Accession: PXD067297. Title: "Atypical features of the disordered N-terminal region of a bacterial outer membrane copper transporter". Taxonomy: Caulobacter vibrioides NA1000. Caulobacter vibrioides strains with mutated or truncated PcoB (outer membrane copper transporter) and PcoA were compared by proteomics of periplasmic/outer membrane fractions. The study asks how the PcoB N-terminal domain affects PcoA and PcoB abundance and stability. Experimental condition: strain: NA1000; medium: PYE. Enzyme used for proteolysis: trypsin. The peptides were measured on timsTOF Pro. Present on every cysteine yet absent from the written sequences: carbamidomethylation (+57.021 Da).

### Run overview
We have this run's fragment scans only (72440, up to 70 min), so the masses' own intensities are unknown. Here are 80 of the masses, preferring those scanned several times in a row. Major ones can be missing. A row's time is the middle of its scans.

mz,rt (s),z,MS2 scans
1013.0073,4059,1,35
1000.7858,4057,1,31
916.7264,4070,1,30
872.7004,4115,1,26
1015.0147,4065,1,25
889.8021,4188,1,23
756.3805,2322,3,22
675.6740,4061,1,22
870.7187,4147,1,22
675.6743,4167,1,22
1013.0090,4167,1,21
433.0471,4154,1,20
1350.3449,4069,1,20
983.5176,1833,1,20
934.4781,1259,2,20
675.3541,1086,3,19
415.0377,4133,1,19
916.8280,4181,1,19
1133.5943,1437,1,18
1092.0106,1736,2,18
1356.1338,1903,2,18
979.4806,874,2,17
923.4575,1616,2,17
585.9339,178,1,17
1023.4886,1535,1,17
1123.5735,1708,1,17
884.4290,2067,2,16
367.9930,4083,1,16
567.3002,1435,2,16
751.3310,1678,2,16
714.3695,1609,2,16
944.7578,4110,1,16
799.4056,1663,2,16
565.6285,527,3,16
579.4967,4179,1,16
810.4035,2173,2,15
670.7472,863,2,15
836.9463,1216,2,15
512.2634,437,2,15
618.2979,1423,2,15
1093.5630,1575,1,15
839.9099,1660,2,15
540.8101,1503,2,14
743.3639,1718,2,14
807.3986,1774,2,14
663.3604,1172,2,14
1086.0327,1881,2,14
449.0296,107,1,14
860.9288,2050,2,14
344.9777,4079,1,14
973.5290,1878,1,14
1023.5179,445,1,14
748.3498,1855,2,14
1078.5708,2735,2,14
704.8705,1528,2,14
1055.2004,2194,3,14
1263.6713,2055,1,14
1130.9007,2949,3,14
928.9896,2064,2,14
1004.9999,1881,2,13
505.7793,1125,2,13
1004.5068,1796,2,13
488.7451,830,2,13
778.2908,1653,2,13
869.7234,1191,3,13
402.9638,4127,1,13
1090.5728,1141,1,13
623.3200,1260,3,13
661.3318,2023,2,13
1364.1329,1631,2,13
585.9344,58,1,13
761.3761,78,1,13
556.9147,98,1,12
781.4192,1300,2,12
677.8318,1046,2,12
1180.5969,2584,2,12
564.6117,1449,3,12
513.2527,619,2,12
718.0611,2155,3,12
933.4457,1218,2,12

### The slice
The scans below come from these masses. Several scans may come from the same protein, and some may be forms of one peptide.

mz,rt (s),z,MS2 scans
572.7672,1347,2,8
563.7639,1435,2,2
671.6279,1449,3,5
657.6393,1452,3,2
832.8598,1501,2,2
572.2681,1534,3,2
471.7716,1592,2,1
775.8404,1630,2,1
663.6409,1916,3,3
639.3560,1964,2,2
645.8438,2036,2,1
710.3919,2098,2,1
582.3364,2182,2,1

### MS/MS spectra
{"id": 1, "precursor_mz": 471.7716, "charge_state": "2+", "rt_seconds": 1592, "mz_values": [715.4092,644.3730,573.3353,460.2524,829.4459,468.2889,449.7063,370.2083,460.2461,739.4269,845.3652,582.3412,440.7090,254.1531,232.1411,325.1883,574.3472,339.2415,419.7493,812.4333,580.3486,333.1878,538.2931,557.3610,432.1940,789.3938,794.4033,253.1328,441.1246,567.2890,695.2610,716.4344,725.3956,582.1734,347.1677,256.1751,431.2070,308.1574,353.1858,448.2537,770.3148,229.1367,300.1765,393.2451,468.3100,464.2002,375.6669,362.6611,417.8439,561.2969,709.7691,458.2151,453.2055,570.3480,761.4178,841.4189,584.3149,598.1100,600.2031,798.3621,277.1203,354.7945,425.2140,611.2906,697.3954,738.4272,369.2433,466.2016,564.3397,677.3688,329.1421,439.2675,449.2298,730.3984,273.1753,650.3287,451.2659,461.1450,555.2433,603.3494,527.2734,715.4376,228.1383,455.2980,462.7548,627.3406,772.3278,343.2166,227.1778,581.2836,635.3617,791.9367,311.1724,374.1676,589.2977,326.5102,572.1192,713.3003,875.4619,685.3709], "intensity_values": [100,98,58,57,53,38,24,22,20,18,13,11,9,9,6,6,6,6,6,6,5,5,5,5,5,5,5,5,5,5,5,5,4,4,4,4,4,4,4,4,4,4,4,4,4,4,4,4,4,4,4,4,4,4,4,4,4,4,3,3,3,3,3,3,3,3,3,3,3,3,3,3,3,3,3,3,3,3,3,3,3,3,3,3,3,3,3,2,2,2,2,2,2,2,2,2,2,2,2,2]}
Proposed sequence: LNAALLDGR, almost certain
Peak assignments: 232.1411 -> y2; 347.1677 -> y3; 460.2524 -> y4; 573.3353 -> y5; 644.3730 -> y6; 715.4092 -> y7; 829.4459 -> y8; 370.2083 -> b4; 627.3406 -> y6-NH3; 697.3954 -> y7-H2O; 812.4333 -> y8-NH3; 353.1858 -> b4-NH3; 227.1778 -> int LL

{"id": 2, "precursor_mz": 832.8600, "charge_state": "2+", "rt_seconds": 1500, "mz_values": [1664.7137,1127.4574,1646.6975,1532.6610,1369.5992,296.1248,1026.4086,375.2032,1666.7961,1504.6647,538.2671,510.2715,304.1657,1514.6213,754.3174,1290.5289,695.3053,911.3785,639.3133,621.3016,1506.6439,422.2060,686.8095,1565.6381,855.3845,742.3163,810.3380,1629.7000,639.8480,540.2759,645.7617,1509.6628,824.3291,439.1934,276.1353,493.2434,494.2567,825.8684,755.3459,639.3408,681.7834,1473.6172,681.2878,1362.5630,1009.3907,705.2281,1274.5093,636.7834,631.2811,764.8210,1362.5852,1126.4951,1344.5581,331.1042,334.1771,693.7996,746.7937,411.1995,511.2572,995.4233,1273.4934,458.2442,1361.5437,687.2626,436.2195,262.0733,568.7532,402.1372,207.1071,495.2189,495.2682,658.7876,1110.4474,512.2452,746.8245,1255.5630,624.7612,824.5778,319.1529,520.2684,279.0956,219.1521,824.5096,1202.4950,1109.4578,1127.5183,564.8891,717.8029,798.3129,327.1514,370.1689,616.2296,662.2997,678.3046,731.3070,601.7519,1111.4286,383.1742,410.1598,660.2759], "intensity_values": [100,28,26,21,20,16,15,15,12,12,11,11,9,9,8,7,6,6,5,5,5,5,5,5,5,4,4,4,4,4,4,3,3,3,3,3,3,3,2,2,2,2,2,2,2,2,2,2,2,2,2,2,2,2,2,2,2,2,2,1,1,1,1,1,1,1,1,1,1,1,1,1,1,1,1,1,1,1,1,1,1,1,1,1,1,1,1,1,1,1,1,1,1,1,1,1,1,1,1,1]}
Proposed sequence: VGFAYTDTDRENYN, almost certain
Peak assignments: 296.1248 -> y2; 410.1598 -> y3; 695.3053 -> y5; 810.3380 -> y6; 911.3785 -> y7; 1026.4086 -> y8; 1127.4574 -> y9; 1290.5289 -> y10; 645.7617 -> y10^2; 1361.5437 -> y11; 681.2878 -> y11^2; 1565.6381 -> y13; 304.1657 -> b3; 375.2032 -> b4; 538.2671 -> b5; 639.3133 -> b6; 855.3845 -> b8; 1126.4951 -> b10; 1255.5630 -> b11; 1369.5992 -> b12; 1532.6610 -> b13; 279.0956 -> y2-NH3; 1009.3907 -> y8-NH3; 1109.4578 -> y9-H2O; 1110.4474 -> y9-NH3; 1273.4934 -> y10-NH3; 1344.5581 -> y11-NH3; 621.3016 -> b6-H2O; 510.2715 -> a5; 1504.6647 -> a13; 1664.7137 -> precursor; 276.1353 -> int GFA; 439.1934 -> int GFAY; 681.7834 -> y11^2 13C

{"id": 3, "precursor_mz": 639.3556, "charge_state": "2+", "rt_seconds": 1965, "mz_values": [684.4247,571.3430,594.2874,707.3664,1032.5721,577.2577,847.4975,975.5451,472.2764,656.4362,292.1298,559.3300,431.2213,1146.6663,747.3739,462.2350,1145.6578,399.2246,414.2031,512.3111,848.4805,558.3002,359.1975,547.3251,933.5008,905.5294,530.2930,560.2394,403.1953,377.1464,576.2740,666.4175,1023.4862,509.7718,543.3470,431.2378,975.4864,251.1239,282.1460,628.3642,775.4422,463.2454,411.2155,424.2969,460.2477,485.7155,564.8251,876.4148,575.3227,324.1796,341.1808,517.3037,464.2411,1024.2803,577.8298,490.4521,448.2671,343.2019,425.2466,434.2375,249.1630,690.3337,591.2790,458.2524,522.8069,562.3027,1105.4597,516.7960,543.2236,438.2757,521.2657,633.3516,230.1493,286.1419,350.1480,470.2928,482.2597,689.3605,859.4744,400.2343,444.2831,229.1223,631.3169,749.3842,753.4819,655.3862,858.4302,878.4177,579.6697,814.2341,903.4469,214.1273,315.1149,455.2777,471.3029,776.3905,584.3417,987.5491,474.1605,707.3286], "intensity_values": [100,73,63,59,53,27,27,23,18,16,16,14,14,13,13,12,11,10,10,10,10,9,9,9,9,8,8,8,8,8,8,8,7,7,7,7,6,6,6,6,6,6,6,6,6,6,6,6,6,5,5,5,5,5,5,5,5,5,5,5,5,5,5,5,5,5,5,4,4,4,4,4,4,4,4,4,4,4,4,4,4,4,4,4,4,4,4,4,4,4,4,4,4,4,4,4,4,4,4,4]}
Proposed sequence: TKELVIYQGLN, almost certain
Peak assignments: 431.2213 -> y4; 594.2874 -> y5; 707.3664 -> y6; 230.1493 -> b2; 359.1975 -> b3; 472.2764 -> b4; 571.3430 -> b5; 684.4247 -> b6; 847.4975 -> b7; 975.5451 -> b8; 1032.5721 -> b9; 516.7960 -> b9^2; 1145.6578 -> b10; 229.1223 -> y2-NH3; 286.1419 -> y3-NH3; 414.2031 -> y4-NH3; 577.2577 -> y5-NH3; 690.3337 -> y6-NH3; 341.1808 -> b3-H2O; 666.4175 -> b6-H2O; 564.8251 -> b10-NH3^2; 444.2831 -> a4; 543.3470 -> a5; 656.4362 -> a6; 292.1298 -> int YQ; 462.2350 -> int IYQG; 1146.6663 -> b10 13C

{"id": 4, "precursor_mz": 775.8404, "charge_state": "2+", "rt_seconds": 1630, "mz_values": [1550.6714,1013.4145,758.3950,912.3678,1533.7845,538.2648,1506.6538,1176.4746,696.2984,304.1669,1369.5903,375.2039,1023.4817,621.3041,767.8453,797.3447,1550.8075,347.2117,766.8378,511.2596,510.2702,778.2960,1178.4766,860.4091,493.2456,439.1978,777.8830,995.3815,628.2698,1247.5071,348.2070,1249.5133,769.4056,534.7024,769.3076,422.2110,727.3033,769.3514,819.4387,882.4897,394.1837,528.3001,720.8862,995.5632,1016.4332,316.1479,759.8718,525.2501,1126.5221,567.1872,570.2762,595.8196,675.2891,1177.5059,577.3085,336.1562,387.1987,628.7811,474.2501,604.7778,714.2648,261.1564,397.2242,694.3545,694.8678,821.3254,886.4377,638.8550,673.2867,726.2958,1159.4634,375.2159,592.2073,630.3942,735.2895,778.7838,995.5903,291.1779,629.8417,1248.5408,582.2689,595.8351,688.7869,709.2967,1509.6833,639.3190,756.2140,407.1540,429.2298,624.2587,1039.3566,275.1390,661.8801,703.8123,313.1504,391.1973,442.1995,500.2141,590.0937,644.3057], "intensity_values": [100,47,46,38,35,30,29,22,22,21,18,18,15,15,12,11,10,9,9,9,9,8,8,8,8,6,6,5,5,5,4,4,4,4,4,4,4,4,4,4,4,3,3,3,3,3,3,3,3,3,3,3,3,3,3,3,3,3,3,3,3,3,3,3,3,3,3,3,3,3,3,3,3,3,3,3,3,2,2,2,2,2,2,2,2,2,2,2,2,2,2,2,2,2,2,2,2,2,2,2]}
Compared with scan 2, the neutral mass is about 114.04 Da lighter. Shared peaks include that scan's b3, b4, b5, b6 and b12. Shifted by that mass: that scan's y6 to 696.2984 (y5 here), y7 to 797.3447 (y6 here), y8 to 912.3678 (y7 here), y9 to 1013.4145 (y8 here), y10 to 1176.4746 (y9 here).
Proposed sequence: VGFAYTDTDRENY, almost certain
Peak assignments: 696.2984 -> y5; 797.3447 -> y6; 912.3678 -> y7; 1013.4145 -> y8; 1176.4746 -> y9; 1247.5071 -> y10; 624.2587 -> y10^2; 726.2958 -> y12^2; 304.1669 -> b3; 375.2039 -> b4; 538.2648 -> b5; 639.3190 -> b6; 1126.5221 -> b10; 1369.5903 -> b12; 407.1540 -> y3-H2O; 1159.4634 -> y9-NH3; 688.7869 -> y11-H2O^2; 621.3041 -> b6-H2O; 510.2702 -> a5; 766.8378 -> precursor-H2O^2; 1550.6714 -> precursor; 336.1562 -> int AYT; 439.1978 -> int GFAY

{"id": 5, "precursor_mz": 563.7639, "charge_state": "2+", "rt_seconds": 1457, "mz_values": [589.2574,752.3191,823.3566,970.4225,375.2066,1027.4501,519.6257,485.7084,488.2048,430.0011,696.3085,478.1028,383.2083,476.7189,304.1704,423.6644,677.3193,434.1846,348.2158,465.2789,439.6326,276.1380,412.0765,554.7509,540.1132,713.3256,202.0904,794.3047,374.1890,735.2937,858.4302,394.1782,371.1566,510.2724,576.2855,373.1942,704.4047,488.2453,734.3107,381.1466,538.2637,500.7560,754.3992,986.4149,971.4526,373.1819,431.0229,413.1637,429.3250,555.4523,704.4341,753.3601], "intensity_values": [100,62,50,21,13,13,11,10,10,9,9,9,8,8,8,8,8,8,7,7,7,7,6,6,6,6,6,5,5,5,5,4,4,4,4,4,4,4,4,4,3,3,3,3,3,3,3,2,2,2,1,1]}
Proposed sequence: VGFAYTDT[Dehydrated]DR, about even; else VGFAYTDTD[Dehydrated]R, less likely; else VGFAYTD[Dehydrated]TDR, less likely
Same sequence; the site is what is uncertain.
Peak assignments under the best match: 373.1819 -> y3; 488.2048 -> y4; 589.2574 -> y5; 752.3191 -> y6; 823.3566 -> y7; 970.4225 -> y8; 485.7084 -> y8^2; 1027.4501 -> y9; 375.2066 -> b4; 538.2637 -> b5; 734.3107 -> y6-H2O; 735.2937 -> y6-NH3; 510.2724 -> a5; 554.7509 -> precursor-H2O^2

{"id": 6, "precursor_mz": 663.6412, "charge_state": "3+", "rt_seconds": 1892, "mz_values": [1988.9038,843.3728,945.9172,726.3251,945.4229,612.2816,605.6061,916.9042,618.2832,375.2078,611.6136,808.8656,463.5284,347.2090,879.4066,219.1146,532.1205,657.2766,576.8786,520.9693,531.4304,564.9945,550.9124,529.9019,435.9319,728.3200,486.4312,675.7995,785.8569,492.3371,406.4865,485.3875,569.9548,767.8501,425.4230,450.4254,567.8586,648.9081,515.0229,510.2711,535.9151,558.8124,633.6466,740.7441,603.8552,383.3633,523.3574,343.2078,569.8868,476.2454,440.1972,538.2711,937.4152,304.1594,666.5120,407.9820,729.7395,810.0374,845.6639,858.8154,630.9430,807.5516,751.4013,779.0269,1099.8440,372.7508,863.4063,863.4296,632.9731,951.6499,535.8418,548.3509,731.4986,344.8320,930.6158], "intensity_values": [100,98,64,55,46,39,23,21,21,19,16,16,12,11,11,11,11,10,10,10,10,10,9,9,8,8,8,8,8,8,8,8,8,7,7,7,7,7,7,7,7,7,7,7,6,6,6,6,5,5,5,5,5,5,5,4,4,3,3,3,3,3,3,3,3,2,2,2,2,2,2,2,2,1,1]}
Relative to scan 2, this peptide measures about 324.20 Da heavier. The peaks in common include that scan's b4 and b5. Shifted by that mass, divided by the ion's charge: scan 2's y11^2 to 843.3728 (y14^2 here).
Proposed sequence: VGFAYTDTDRENYNPAR, almost certain
Peak assignments: 343.2078 -> y3; 863.4063 -> y7; 618.2832 -> y10^2; 675.7995 -> y11^2; 726.3251 -> y12^2; 843.3728 -> y14^2; 916.9042 -> y15^2; 945.4229 -> y16^2; 375.2078 -> b4; 538.2711 -> b5; 347.2090 -> a4; 510.2711 -> a5; 1988.9038 -> precursor; 945.9172 -> y16^2 13C

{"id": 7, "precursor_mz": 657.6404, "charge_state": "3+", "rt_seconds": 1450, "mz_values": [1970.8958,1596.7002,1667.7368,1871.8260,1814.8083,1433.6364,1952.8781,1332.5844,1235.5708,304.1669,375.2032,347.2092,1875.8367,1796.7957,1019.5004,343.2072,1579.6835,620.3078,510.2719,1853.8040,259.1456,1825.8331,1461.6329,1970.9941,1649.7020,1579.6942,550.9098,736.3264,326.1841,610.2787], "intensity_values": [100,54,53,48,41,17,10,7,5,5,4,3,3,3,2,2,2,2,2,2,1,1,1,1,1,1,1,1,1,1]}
Compared with scan 2, this peptide measures about 306.19 Da heavier. Shared peaks include that scan's b3 and b4. Moved by the same mass: scan 2's y8 to 1332.5844 (y11 here), y9 to 1433.6364 (y12 here), y10 to 1596.7002 (y13 here), y11 to 1667.7368 (y14 here), y13 to 1871.8260 (y16 here).
Proposed sequence: VGFAYTD[Dehydrated]TDRENYNPAR, about even; else VGFAYT[Dehydrated]DTDRENYNPAR, less likely; else VGFAYTDT[Dehydrated]DRENYNPAR, less likely; else VGFAYTDTD[Dehydrated]RENYNPAR, less likely
Same sequence; the site is what is uncertain.
Peak assignments under the best match: 343.2072 -> y3; 620.3078 -> y5; 1019.5004 -> y8; 1235.5708 -> y10; 1332.5844 -> y11; 1433.6364 -> y12; 1596.7002 -> y13; 1667.7368 -> y14; 1814.8083 -> y15; 1871.8260 -> y16; 304.1669 -> b3; 375.2032 -> b4; 736.3264 -> b7; 1796.7957 -> b16; 326.1841 -> y3-NH3; 1579.6835 -> y13-NH3; 1853.8040 -> y16-H2O; 610.2787 -> b11-H2O^2; 347.2092 -> a4; 1970.8958 -> precursor

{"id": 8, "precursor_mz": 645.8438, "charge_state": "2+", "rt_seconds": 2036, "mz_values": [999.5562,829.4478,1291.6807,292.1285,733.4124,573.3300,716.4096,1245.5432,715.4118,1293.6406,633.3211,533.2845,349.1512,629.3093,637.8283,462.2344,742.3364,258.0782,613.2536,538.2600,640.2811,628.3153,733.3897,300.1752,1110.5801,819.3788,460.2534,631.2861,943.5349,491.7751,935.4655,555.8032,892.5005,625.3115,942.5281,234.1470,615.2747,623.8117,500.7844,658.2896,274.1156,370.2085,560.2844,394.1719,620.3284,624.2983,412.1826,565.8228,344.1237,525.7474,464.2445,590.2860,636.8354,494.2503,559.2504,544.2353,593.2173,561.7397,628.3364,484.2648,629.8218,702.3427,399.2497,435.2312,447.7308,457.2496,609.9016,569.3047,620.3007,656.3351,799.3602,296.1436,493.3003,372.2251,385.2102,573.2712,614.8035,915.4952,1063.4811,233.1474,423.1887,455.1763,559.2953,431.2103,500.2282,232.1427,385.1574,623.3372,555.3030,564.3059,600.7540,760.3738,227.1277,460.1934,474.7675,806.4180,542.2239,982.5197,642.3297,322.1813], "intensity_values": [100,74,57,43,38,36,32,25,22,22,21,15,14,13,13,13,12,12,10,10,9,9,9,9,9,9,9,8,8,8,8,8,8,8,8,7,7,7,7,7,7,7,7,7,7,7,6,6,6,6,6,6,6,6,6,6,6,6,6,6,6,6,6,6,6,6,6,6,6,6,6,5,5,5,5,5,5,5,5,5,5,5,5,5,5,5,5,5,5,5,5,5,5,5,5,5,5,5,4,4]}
Compared with scan 1, the neutral mass is about 348.14 Da heavier. Recurring here: that scan's y2, y4, y5, y7 and y8.
Proposed sequence: YQGLNAALLDGR, almost certain
Peak assignments: 232.1427 -> y2; 460.2534 -> y4; 573.3300 -> y5; 715.4118 -> y7; 829.4478 -> y8; 942.5281 -> y9; 999.5562 -> y10; 564.3059 -> y11^2; 292.1285 -> b2; 349.1512 -> b3; 462.2344 -> b4; 982.5197 -> y10-NH3; 491.7751 -> y10-NH3^2; 1110.5801 -> y11-NH3; 555.3030 -> y11-H2O^2; 555.8032 -> y11-NH3^2; 274.1156 -> b2-H2O; 559.2504 -> b5-NH3; 629.3093 -> b6-H2O; 636.8354 -> precursor-H2O^2; 370.2085 -> int LNAA; 943.5349 -> y9 13C

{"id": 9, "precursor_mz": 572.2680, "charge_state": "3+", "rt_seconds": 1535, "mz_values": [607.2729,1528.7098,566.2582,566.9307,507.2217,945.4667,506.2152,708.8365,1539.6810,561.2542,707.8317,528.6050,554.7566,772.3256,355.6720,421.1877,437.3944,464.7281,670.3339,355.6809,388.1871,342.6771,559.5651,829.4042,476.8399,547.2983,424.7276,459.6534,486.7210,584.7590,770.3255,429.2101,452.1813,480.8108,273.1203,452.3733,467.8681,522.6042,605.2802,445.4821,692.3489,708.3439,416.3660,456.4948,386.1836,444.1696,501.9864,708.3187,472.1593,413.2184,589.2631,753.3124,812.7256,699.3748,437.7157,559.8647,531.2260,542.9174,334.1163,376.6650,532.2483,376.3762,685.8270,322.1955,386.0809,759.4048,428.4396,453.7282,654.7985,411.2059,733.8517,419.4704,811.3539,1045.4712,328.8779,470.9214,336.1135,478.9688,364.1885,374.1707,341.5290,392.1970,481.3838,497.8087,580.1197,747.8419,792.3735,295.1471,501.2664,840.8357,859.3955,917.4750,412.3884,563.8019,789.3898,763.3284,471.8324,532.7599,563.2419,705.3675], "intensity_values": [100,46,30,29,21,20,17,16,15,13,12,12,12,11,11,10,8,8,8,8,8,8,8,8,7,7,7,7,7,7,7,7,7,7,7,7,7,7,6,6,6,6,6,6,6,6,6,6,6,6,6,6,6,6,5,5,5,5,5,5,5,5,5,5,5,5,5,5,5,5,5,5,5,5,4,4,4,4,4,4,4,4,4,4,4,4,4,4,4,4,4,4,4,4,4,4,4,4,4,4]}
Proposed sequence: WNNRVGFAYTDTDR, almost certain
Peak assignments: 506.2152 -> y4; 607.2729 -> y5; 770.3255 -> y6; 421.1877 -> y7^2; 1045.4712 -> y9; 707.8317 -> y12^2; 1528.7098 -> y13; 670.3339 -> b5; 364.1885 -> b6^2; 437.7157 -> b7^2; 945.4667 -> b8; 273.1203 -> y2-NH3; 374.1707 -> y3-NH3; 589.2631 -> y5-H2O; 753.3124 -> y6-NH3; 376.6650 -> y6-H2O^2; 355.6720 -> b6-NH3^2; 429.2101 -> b7-NH3^2; 464.7281 -> b8-NH3^2; 917.4750 -> a8; 566.2582 -> precursor-H2O^3

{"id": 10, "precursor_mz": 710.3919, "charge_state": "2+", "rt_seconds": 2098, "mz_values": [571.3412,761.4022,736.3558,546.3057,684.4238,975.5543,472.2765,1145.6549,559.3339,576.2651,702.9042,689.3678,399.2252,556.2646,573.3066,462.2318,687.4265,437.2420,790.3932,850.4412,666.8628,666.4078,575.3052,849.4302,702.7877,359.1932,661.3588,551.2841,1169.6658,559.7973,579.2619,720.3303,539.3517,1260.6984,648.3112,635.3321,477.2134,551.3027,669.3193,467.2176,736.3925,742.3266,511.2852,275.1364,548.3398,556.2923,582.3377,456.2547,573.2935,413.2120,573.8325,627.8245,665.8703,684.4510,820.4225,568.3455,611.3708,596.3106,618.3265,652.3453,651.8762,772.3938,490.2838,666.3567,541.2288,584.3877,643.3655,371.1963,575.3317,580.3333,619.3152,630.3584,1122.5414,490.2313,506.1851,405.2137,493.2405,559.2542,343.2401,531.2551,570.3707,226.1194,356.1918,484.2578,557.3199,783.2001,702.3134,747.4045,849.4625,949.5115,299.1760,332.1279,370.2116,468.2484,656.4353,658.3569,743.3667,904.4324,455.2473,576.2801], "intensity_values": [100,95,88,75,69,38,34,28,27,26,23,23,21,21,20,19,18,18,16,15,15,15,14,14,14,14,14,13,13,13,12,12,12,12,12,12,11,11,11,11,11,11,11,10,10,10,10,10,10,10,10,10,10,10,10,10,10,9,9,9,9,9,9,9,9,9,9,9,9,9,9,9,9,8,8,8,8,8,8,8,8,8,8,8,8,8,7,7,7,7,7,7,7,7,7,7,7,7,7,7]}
Against scan 3, the neutral mass is about 142.07 Da heavier. Shared peaks include that scan's b3, b4, b5, b6, b8 and b10. Shifted by that mass: that scan's y4 to 573.2935 (y6 here), y5 to 736.3558 (y7 here).
Proposed sequence: TKELVIYQGLNAA, almost certain
Peak assignments: 275.1364 -> y3; 573.2935 -> y6; 736.3558 -> y7; 849.4625 -> y8; 359.1932 -> b3; 472.2765 -> b4; 571.3412 -> b5; 684.4238 -> b6; 975.5543 -> b8; 1145.6549 -> b10; 630.3584 -> b11^2; 665.8703 -> b12^2; 371.1963 -> y4-NH3; 556.2646 -> y6-NH3; 455.2473 -> b4-NH3; 666.4078 -> b6-H2O; 656.4353 -> a6; 356.1918 -> int GLNA; 405.2137 -> int IYQ; 413.2120 -> int QGLN; 462.2318 -> int IYQG

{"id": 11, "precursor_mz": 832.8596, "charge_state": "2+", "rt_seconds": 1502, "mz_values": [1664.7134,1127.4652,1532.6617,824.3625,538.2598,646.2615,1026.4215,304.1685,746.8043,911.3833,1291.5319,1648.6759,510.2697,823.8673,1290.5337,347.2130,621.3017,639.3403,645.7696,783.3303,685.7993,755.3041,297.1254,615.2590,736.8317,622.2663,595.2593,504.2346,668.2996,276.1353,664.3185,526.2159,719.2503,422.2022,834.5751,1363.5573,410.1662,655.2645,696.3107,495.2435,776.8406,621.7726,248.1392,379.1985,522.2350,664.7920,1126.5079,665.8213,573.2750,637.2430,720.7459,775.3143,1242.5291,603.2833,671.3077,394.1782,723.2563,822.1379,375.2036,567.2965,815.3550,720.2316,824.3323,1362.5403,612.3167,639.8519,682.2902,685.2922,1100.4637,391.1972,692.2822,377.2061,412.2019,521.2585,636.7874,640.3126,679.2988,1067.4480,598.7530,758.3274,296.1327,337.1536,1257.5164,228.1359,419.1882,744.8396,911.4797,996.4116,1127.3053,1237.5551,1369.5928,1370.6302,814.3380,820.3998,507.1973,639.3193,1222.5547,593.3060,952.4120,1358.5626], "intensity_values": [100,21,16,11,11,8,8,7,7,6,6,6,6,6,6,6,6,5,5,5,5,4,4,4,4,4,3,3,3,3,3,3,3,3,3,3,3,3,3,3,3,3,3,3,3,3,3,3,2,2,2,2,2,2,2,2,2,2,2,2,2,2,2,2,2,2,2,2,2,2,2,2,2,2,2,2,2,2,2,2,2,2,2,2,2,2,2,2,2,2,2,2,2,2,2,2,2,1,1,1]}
The same precursor as scan 2 and at about the same time. Recurring here: scan 2's b12, b13, y3, y7, y8, y9, y10 and y10^2.
Proposed sequence: VGFAYTDTDRENYN, almost certain
Peak assignments: 410.1662 -> y3; 911.3833 -> y7; 1026.4215 -> y8; 1127.4652 -> y9; 1290.5337 -> y10; 645.7696 -> y10^2; 783.3303 -> y13^2; 304.1685 -> b3; 375.2036 -> b4; 538.2598 -> b5; 639.3193 -> b6; 1126.5079 -> b10; 1369.5928 -> b12; 685.2922 -> b12^2; 1532.6617 -> b13; 637.2430 -> y10-NH3^2; 621.3017 -> b6-H2O; 952.4120 -> b9-H2O; 1237.5551 -> b11-H2O; 758.3274 -> b13-NH3^2; 510.2697 -> a5; 823.8673 -> precursor-H2O^2; 824.3625 -> precursor-NH3^2; 1664.7134 -> precursor; 276.1353 -> int GFA; 1291.5319 -> y10 13C

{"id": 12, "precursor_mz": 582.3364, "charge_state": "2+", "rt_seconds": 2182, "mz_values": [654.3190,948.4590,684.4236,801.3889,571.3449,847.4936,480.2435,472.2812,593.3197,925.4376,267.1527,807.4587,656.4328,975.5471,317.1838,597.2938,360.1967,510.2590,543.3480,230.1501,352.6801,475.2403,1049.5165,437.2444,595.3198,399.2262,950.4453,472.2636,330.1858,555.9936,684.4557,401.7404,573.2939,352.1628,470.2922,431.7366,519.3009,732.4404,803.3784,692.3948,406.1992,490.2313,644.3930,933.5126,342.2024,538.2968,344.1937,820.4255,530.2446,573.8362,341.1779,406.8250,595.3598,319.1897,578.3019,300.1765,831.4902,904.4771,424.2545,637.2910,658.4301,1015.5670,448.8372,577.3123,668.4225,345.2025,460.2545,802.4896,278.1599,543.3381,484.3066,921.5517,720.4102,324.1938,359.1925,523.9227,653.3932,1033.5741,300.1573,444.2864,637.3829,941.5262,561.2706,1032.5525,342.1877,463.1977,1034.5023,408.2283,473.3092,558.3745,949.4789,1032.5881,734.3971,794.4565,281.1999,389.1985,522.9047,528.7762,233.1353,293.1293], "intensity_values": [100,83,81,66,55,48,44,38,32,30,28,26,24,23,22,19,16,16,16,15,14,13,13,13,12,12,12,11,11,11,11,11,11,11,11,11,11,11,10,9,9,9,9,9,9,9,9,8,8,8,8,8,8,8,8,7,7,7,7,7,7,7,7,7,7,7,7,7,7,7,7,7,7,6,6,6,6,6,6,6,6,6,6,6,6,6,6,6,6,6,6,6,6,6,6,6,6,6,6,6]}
Compared with scan 3, the neutral mass is about 114.04 Da lighter. Recurring here: that scan's b2, b3, b4, b5, b6, b7, b8 and b9. Moved by the same mass: scan 3's y4 to 317.1838 (y3 here), y5 to 480.2435 (y4 here), y6 to 593.3197 (y5 here).
Proposed sequence: TKELVIYQGL, almost certain
Peak assignments: 317.1838 -> y3; 480.2435 -> y4; 593.3197 -> y5; 692.3948 -> y6; 230.1501 -> b2; 359.1925 -> b3; 472.2812 -> b4; 571.3449 -> b5; 684.4236 -> b6; 847.4936 -> b7; 424.2545 -> b7^2; 975.5471 -> b8; 1032.5881 -> b9; 300.1573 -> y3-NH3; 341.1779 -> b3-H2O; 543.3480 -> a5; 656.4328 -> a6; 324.1938 -> int ELV-H2O; 342.2024 -> int ELV

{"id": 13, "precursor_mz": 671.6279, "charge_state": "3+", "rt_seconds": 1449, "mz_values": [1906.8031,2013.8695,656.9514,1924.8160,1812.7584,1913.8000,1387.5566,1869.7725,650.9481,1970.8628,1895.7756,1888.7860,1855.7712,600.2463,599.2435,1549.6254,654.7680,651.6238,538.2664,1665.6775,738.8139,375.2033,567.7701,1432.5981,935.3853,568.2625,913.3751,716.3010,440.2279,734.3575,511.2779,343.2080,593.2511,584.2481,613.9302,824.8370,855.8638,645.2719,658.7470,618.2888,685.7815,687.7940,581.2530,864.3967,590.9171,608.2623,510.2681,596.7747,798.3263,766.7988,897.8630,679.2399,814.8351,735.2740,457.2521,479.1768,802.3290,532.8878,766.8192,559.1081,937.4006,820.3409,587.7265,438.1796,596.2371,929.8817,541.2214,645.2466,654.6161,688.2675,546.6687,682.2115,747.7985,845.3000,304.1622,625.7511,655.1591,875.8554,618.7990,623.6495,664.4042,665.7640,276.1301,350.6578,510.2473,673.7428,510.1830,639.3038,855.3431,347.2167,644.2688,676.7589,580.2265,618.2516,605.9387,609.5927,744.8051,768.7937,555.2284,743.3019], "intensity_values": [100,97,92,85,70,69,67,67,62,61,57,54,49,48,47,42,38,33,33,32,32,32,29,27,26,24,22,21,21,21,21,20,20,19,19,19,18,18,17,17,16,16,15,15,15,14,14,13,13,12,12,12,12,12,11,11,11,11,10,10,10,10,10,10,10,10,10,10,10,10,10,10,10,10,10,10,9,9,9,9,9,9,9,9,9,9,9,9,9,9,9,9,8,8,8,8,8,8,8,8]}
Against scan 6, the neutral mass is about 23.96 Da heavier. The peaks in common include scan 6's b4, b5, y3 and y10^2. Moved by the same mass, divided by the ion's charge: that scan's y11^2 to 687.7940, y14^2 to 855.3431.
Proposed sequence: VGFAYTDTDRENYNPAR plus an aluminium ion in place of three protons (+23.958 Da), site not determined, highly likely
Peak assignments: 343.2080 -> y3; 457.2521 -> y4; 734.3575 -> y6; 510.2473 -> y8^2; 567.7701 -> y9^2; 618.2888 -> y10^2; 687.7940 -> y11^2; 855.3431 -> y14^2; 1913.8000 -> y16; 304.1622 -> b3; 375.2033 -> b4; 538.2664 -> b5; 639.3038 -> b6; 440.2279 -> y4-NH3; 1895.7756 -> y16-H2O; 688.2675 -> b12-H2O^2; 875.8554 -> b15-NH3^2; 510.2681 -> a5

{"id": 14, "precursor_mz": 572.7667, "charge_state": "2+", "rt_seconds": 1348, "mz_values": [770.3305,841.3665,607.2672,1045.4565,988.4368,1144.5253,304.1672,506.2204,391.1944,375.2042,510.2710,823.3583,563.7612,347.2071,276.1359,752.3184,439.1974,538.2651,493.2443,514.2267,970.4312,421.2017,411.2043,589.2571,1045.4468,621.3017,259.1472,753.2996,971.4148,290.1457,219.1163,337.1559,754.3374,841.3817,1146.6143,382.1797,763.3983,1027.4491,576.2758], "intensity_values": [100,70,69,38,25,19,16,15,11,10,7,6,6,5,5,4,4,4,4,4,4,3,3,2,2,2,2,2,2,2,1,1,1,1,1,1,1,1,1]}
Relative to scan 4, the neutral mass is about 406.15 Da lighter. Shared peaks include scan 4's b3, b4 and b5. Shifted by that mass: scan 4's y5 to 290.1457 (y2 here), y6 to 391.1944 (y3 here), y7 to 506.2204 (y4 here), y8 to 607.2672 (y5 here), y9 to 770.3305 (y6 here).
Proposed sequence: VGFAYTDTDR, almost certain
Peak assignments: 290.1457 -> y2; 391.1944 -> y3; 506.2204 -> y4; 607.2672 -> y5; 770.3305 -> y6; 841.3665 -> y7; 988.4368 -> y8; 1045.4565 -> y9; 304.1672 -> b3; 375.2042 -> b4; 538.2651 -> b5; 754.3374 -> b7; 589.2571 -> y5-H2O; 752.3184 -> y6-H2O; 753.2996 -> y6-NH3; 823.3583 -> y7-H2O; 971.4148 -> y8-NH3; 1027.4491 -> y9-H2O; 514.2267 -> y9-H2O^2; 621.3017 -> b6-H2O; 347.2071 -> a4; 510.2710 -> a5; 563.7612 -> precursor-H2O^2; 1144.5253 -> precursor; 276.1359 -> int GFA; 439.1974 -> int GFAY

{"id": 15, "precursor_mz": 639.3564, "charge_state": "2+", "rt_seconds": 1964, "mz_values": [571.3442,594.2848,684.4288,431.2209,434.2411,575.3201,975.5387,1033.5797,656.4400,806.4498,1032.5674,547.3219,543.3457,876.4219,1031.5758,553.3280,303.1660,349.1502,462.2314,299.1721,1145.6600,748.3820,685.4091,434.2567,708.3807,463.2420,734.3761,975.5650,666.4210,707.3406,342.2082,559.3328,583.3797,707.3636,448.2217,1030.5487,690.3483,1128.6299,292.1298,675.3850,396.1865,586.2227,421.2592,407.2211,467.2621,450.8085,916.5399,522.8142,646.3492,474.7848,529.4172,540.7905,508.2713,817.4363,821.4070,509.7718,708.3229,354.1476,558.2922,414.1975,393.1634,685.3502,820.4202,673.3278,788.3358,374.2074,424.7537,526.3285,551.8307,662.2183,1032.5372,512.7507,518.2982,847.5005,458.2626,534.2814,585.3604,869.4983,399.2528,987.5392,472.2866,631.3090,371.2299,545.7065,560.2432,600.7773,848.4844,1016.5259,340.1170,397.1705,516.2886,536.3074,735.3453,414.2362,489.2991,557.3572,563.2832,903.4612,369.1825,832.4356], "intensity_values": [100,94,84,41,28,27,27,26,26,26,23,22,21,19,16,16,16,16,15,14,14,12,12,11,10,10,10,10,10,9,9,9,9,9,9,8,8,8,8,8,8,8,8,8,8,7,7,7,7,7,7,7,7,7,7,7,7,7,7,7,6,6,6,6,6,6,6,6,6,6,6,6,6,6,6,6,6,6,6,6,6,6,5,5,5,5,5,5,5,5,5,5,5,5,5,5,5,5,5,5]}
The same precursor as scan 3 and at about the same time. The peaks in common include scan 3's b6, b7, b8, b9, b10, y4, y5 and y6.
Proposed sequence: TKELVIYQGLN, almost certain
Peak assignments: 303.1660 -> y3; 431.2209 -> y4; 594.2848 -> y5; 707.3636 -> y6; 806.4498 -> y7; 571.3442 -> b5; 684.4288 -> b6; 847.5005 -> b7; 975.5387 -> b8; 1032.5674 -> b9; 1145.6600 -> b10; 414.1975 -> y4-NH3; 690.3483 -> y6-NH3; 1030.5487 -> y9-H2O; 553.3280 -> b5-H2O; 666.4210 -> b6-H2O; 508.2713 -> b9-NH3^2; 1128.6299 -> b10-NH3; 543.3457 -> a5; 292.1298 -> int YQ; 299.1721 -> int QGL; 349.1502 -> int YQG; 371.2299 -> int KEL; 462.2314 -> int IYQG; 1033.5797 -> b9 13C

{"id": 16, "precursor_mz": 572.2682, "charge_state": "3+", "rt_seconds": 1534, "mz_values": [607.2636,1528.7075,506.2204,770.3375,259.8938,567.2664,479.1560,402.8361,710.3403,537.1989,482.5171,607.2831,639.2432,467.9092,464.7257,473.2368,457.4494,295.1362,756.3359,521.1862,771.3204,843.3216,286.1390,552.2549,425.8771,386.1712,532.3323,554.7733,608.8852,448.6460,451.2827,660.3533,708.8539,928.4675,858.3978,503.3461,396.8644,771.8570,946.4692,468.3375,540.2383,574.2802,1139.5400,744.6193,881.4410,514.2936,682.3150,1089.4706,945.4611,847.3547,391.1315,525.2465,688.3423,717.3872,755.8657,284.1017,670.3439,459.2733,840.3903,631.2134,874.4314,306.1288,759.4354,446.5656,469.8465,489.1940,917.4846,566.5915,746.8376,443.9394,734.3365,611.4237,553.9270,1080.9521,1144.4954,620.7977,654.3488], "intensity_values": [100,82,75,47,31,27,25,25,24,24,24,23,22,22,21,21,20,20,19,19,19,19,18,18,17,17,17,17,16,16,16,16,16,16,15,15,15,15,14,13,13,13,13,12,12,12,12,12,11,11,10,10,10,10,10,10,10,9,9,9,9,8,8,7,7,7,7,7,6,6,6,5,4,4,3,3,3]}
The same precursor as scan 9 and at about the same time. The peaks in common include scan 9's b5, b8, y4, y5, y6 and y13.
Proposed sequence: WNNRVGFAYTDTDR, almost certain
Peak assignments: 506.2204 -> y4; 607.2636 -> y5; 770.3375 -> y6; 1528.7075 -> y13; 286.1390 -> b4^2; 670.3439 -> b5; 874.4314 -> b7; 945.4611 -> b8; 473.2368 -> b8^2; 554.7733 -> b9^2; 489.1940 -> y4-NH3; 295.1362 -> y5-H2O^2; 755.8657 -> y13-H2O^2; 756.3359 -> y13-NH3^2; 284.1017 -> b2-NH3; 710.3403 -> b6-NH3; 464.7257 -> b8-NH3^2; 566.5915 -> precursor-NH3^3

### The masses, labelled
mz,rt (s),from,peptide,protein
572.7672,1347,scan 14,VGFAYTDTDR,Vitamin B12 receptor (A0A0H3C7I0)
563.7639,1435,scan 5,VGFAYTDT[Dehydrated]DR (site uncertain),Vitamin B12 receptor (A0A0H3C7I0)
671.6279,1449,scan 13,VGFAYTDTDRENYNPAR with an aluminium ion in place of three protons (+23.958 Da); the site is not settled,Vitamin B12 receptor (A0A0H3C7I0)
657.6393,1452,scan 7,VGFAYTD[Dehydrated]TDRENYNPAR (site uncertain),Vitamin B12 receptor (A0A0H3C7I0)
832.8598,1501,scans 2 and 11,VGFAYTDTDRENYN,Vitamin B12 receptor (A0A0H3C7I0)
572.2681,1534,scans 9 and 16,WNNRVGFAYTDTDR,Vitamin B12 receptor (A0A0H3C7I0)
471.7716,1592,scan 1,LNAALLDGR,Vitamin B12 receptor (A0A0H3C7I0)
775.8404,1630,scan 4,VGFAYTDTDRENY,Vitamin B12 receptor (A0A0H3C7I0)
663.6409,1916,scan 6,VGFAYTDTDRENYNPAR,Vitamin B12 receptor (A0A0H3C7I0)
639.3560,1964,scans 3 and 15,TKELVIYQGLN,Vitamin B12 receptor (A0A0H3C7I0)
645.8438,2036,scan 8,YQGLNAALLDGR,Vitamin B12 receptor (A0A0H3C7I0)
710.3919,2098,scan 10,TKELVIYQGLNAA,Vitamin B12 receptor (A0A0H3C7I0)
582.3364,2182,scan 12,TKELVIYQGL,Vitamin B12 receptor (A0A0H3C7I0)

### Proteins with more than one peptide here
- Scans 1, 2, 3, 4, 5, 6, 7, 8, 9, 10, 11, 12, 13, 14, 15 and 16: 10 peptides of Vitamin B12 receptor (CCNA_01826, A0A0H3C7I0). These scans cover residues 273-311 of its 650 residues.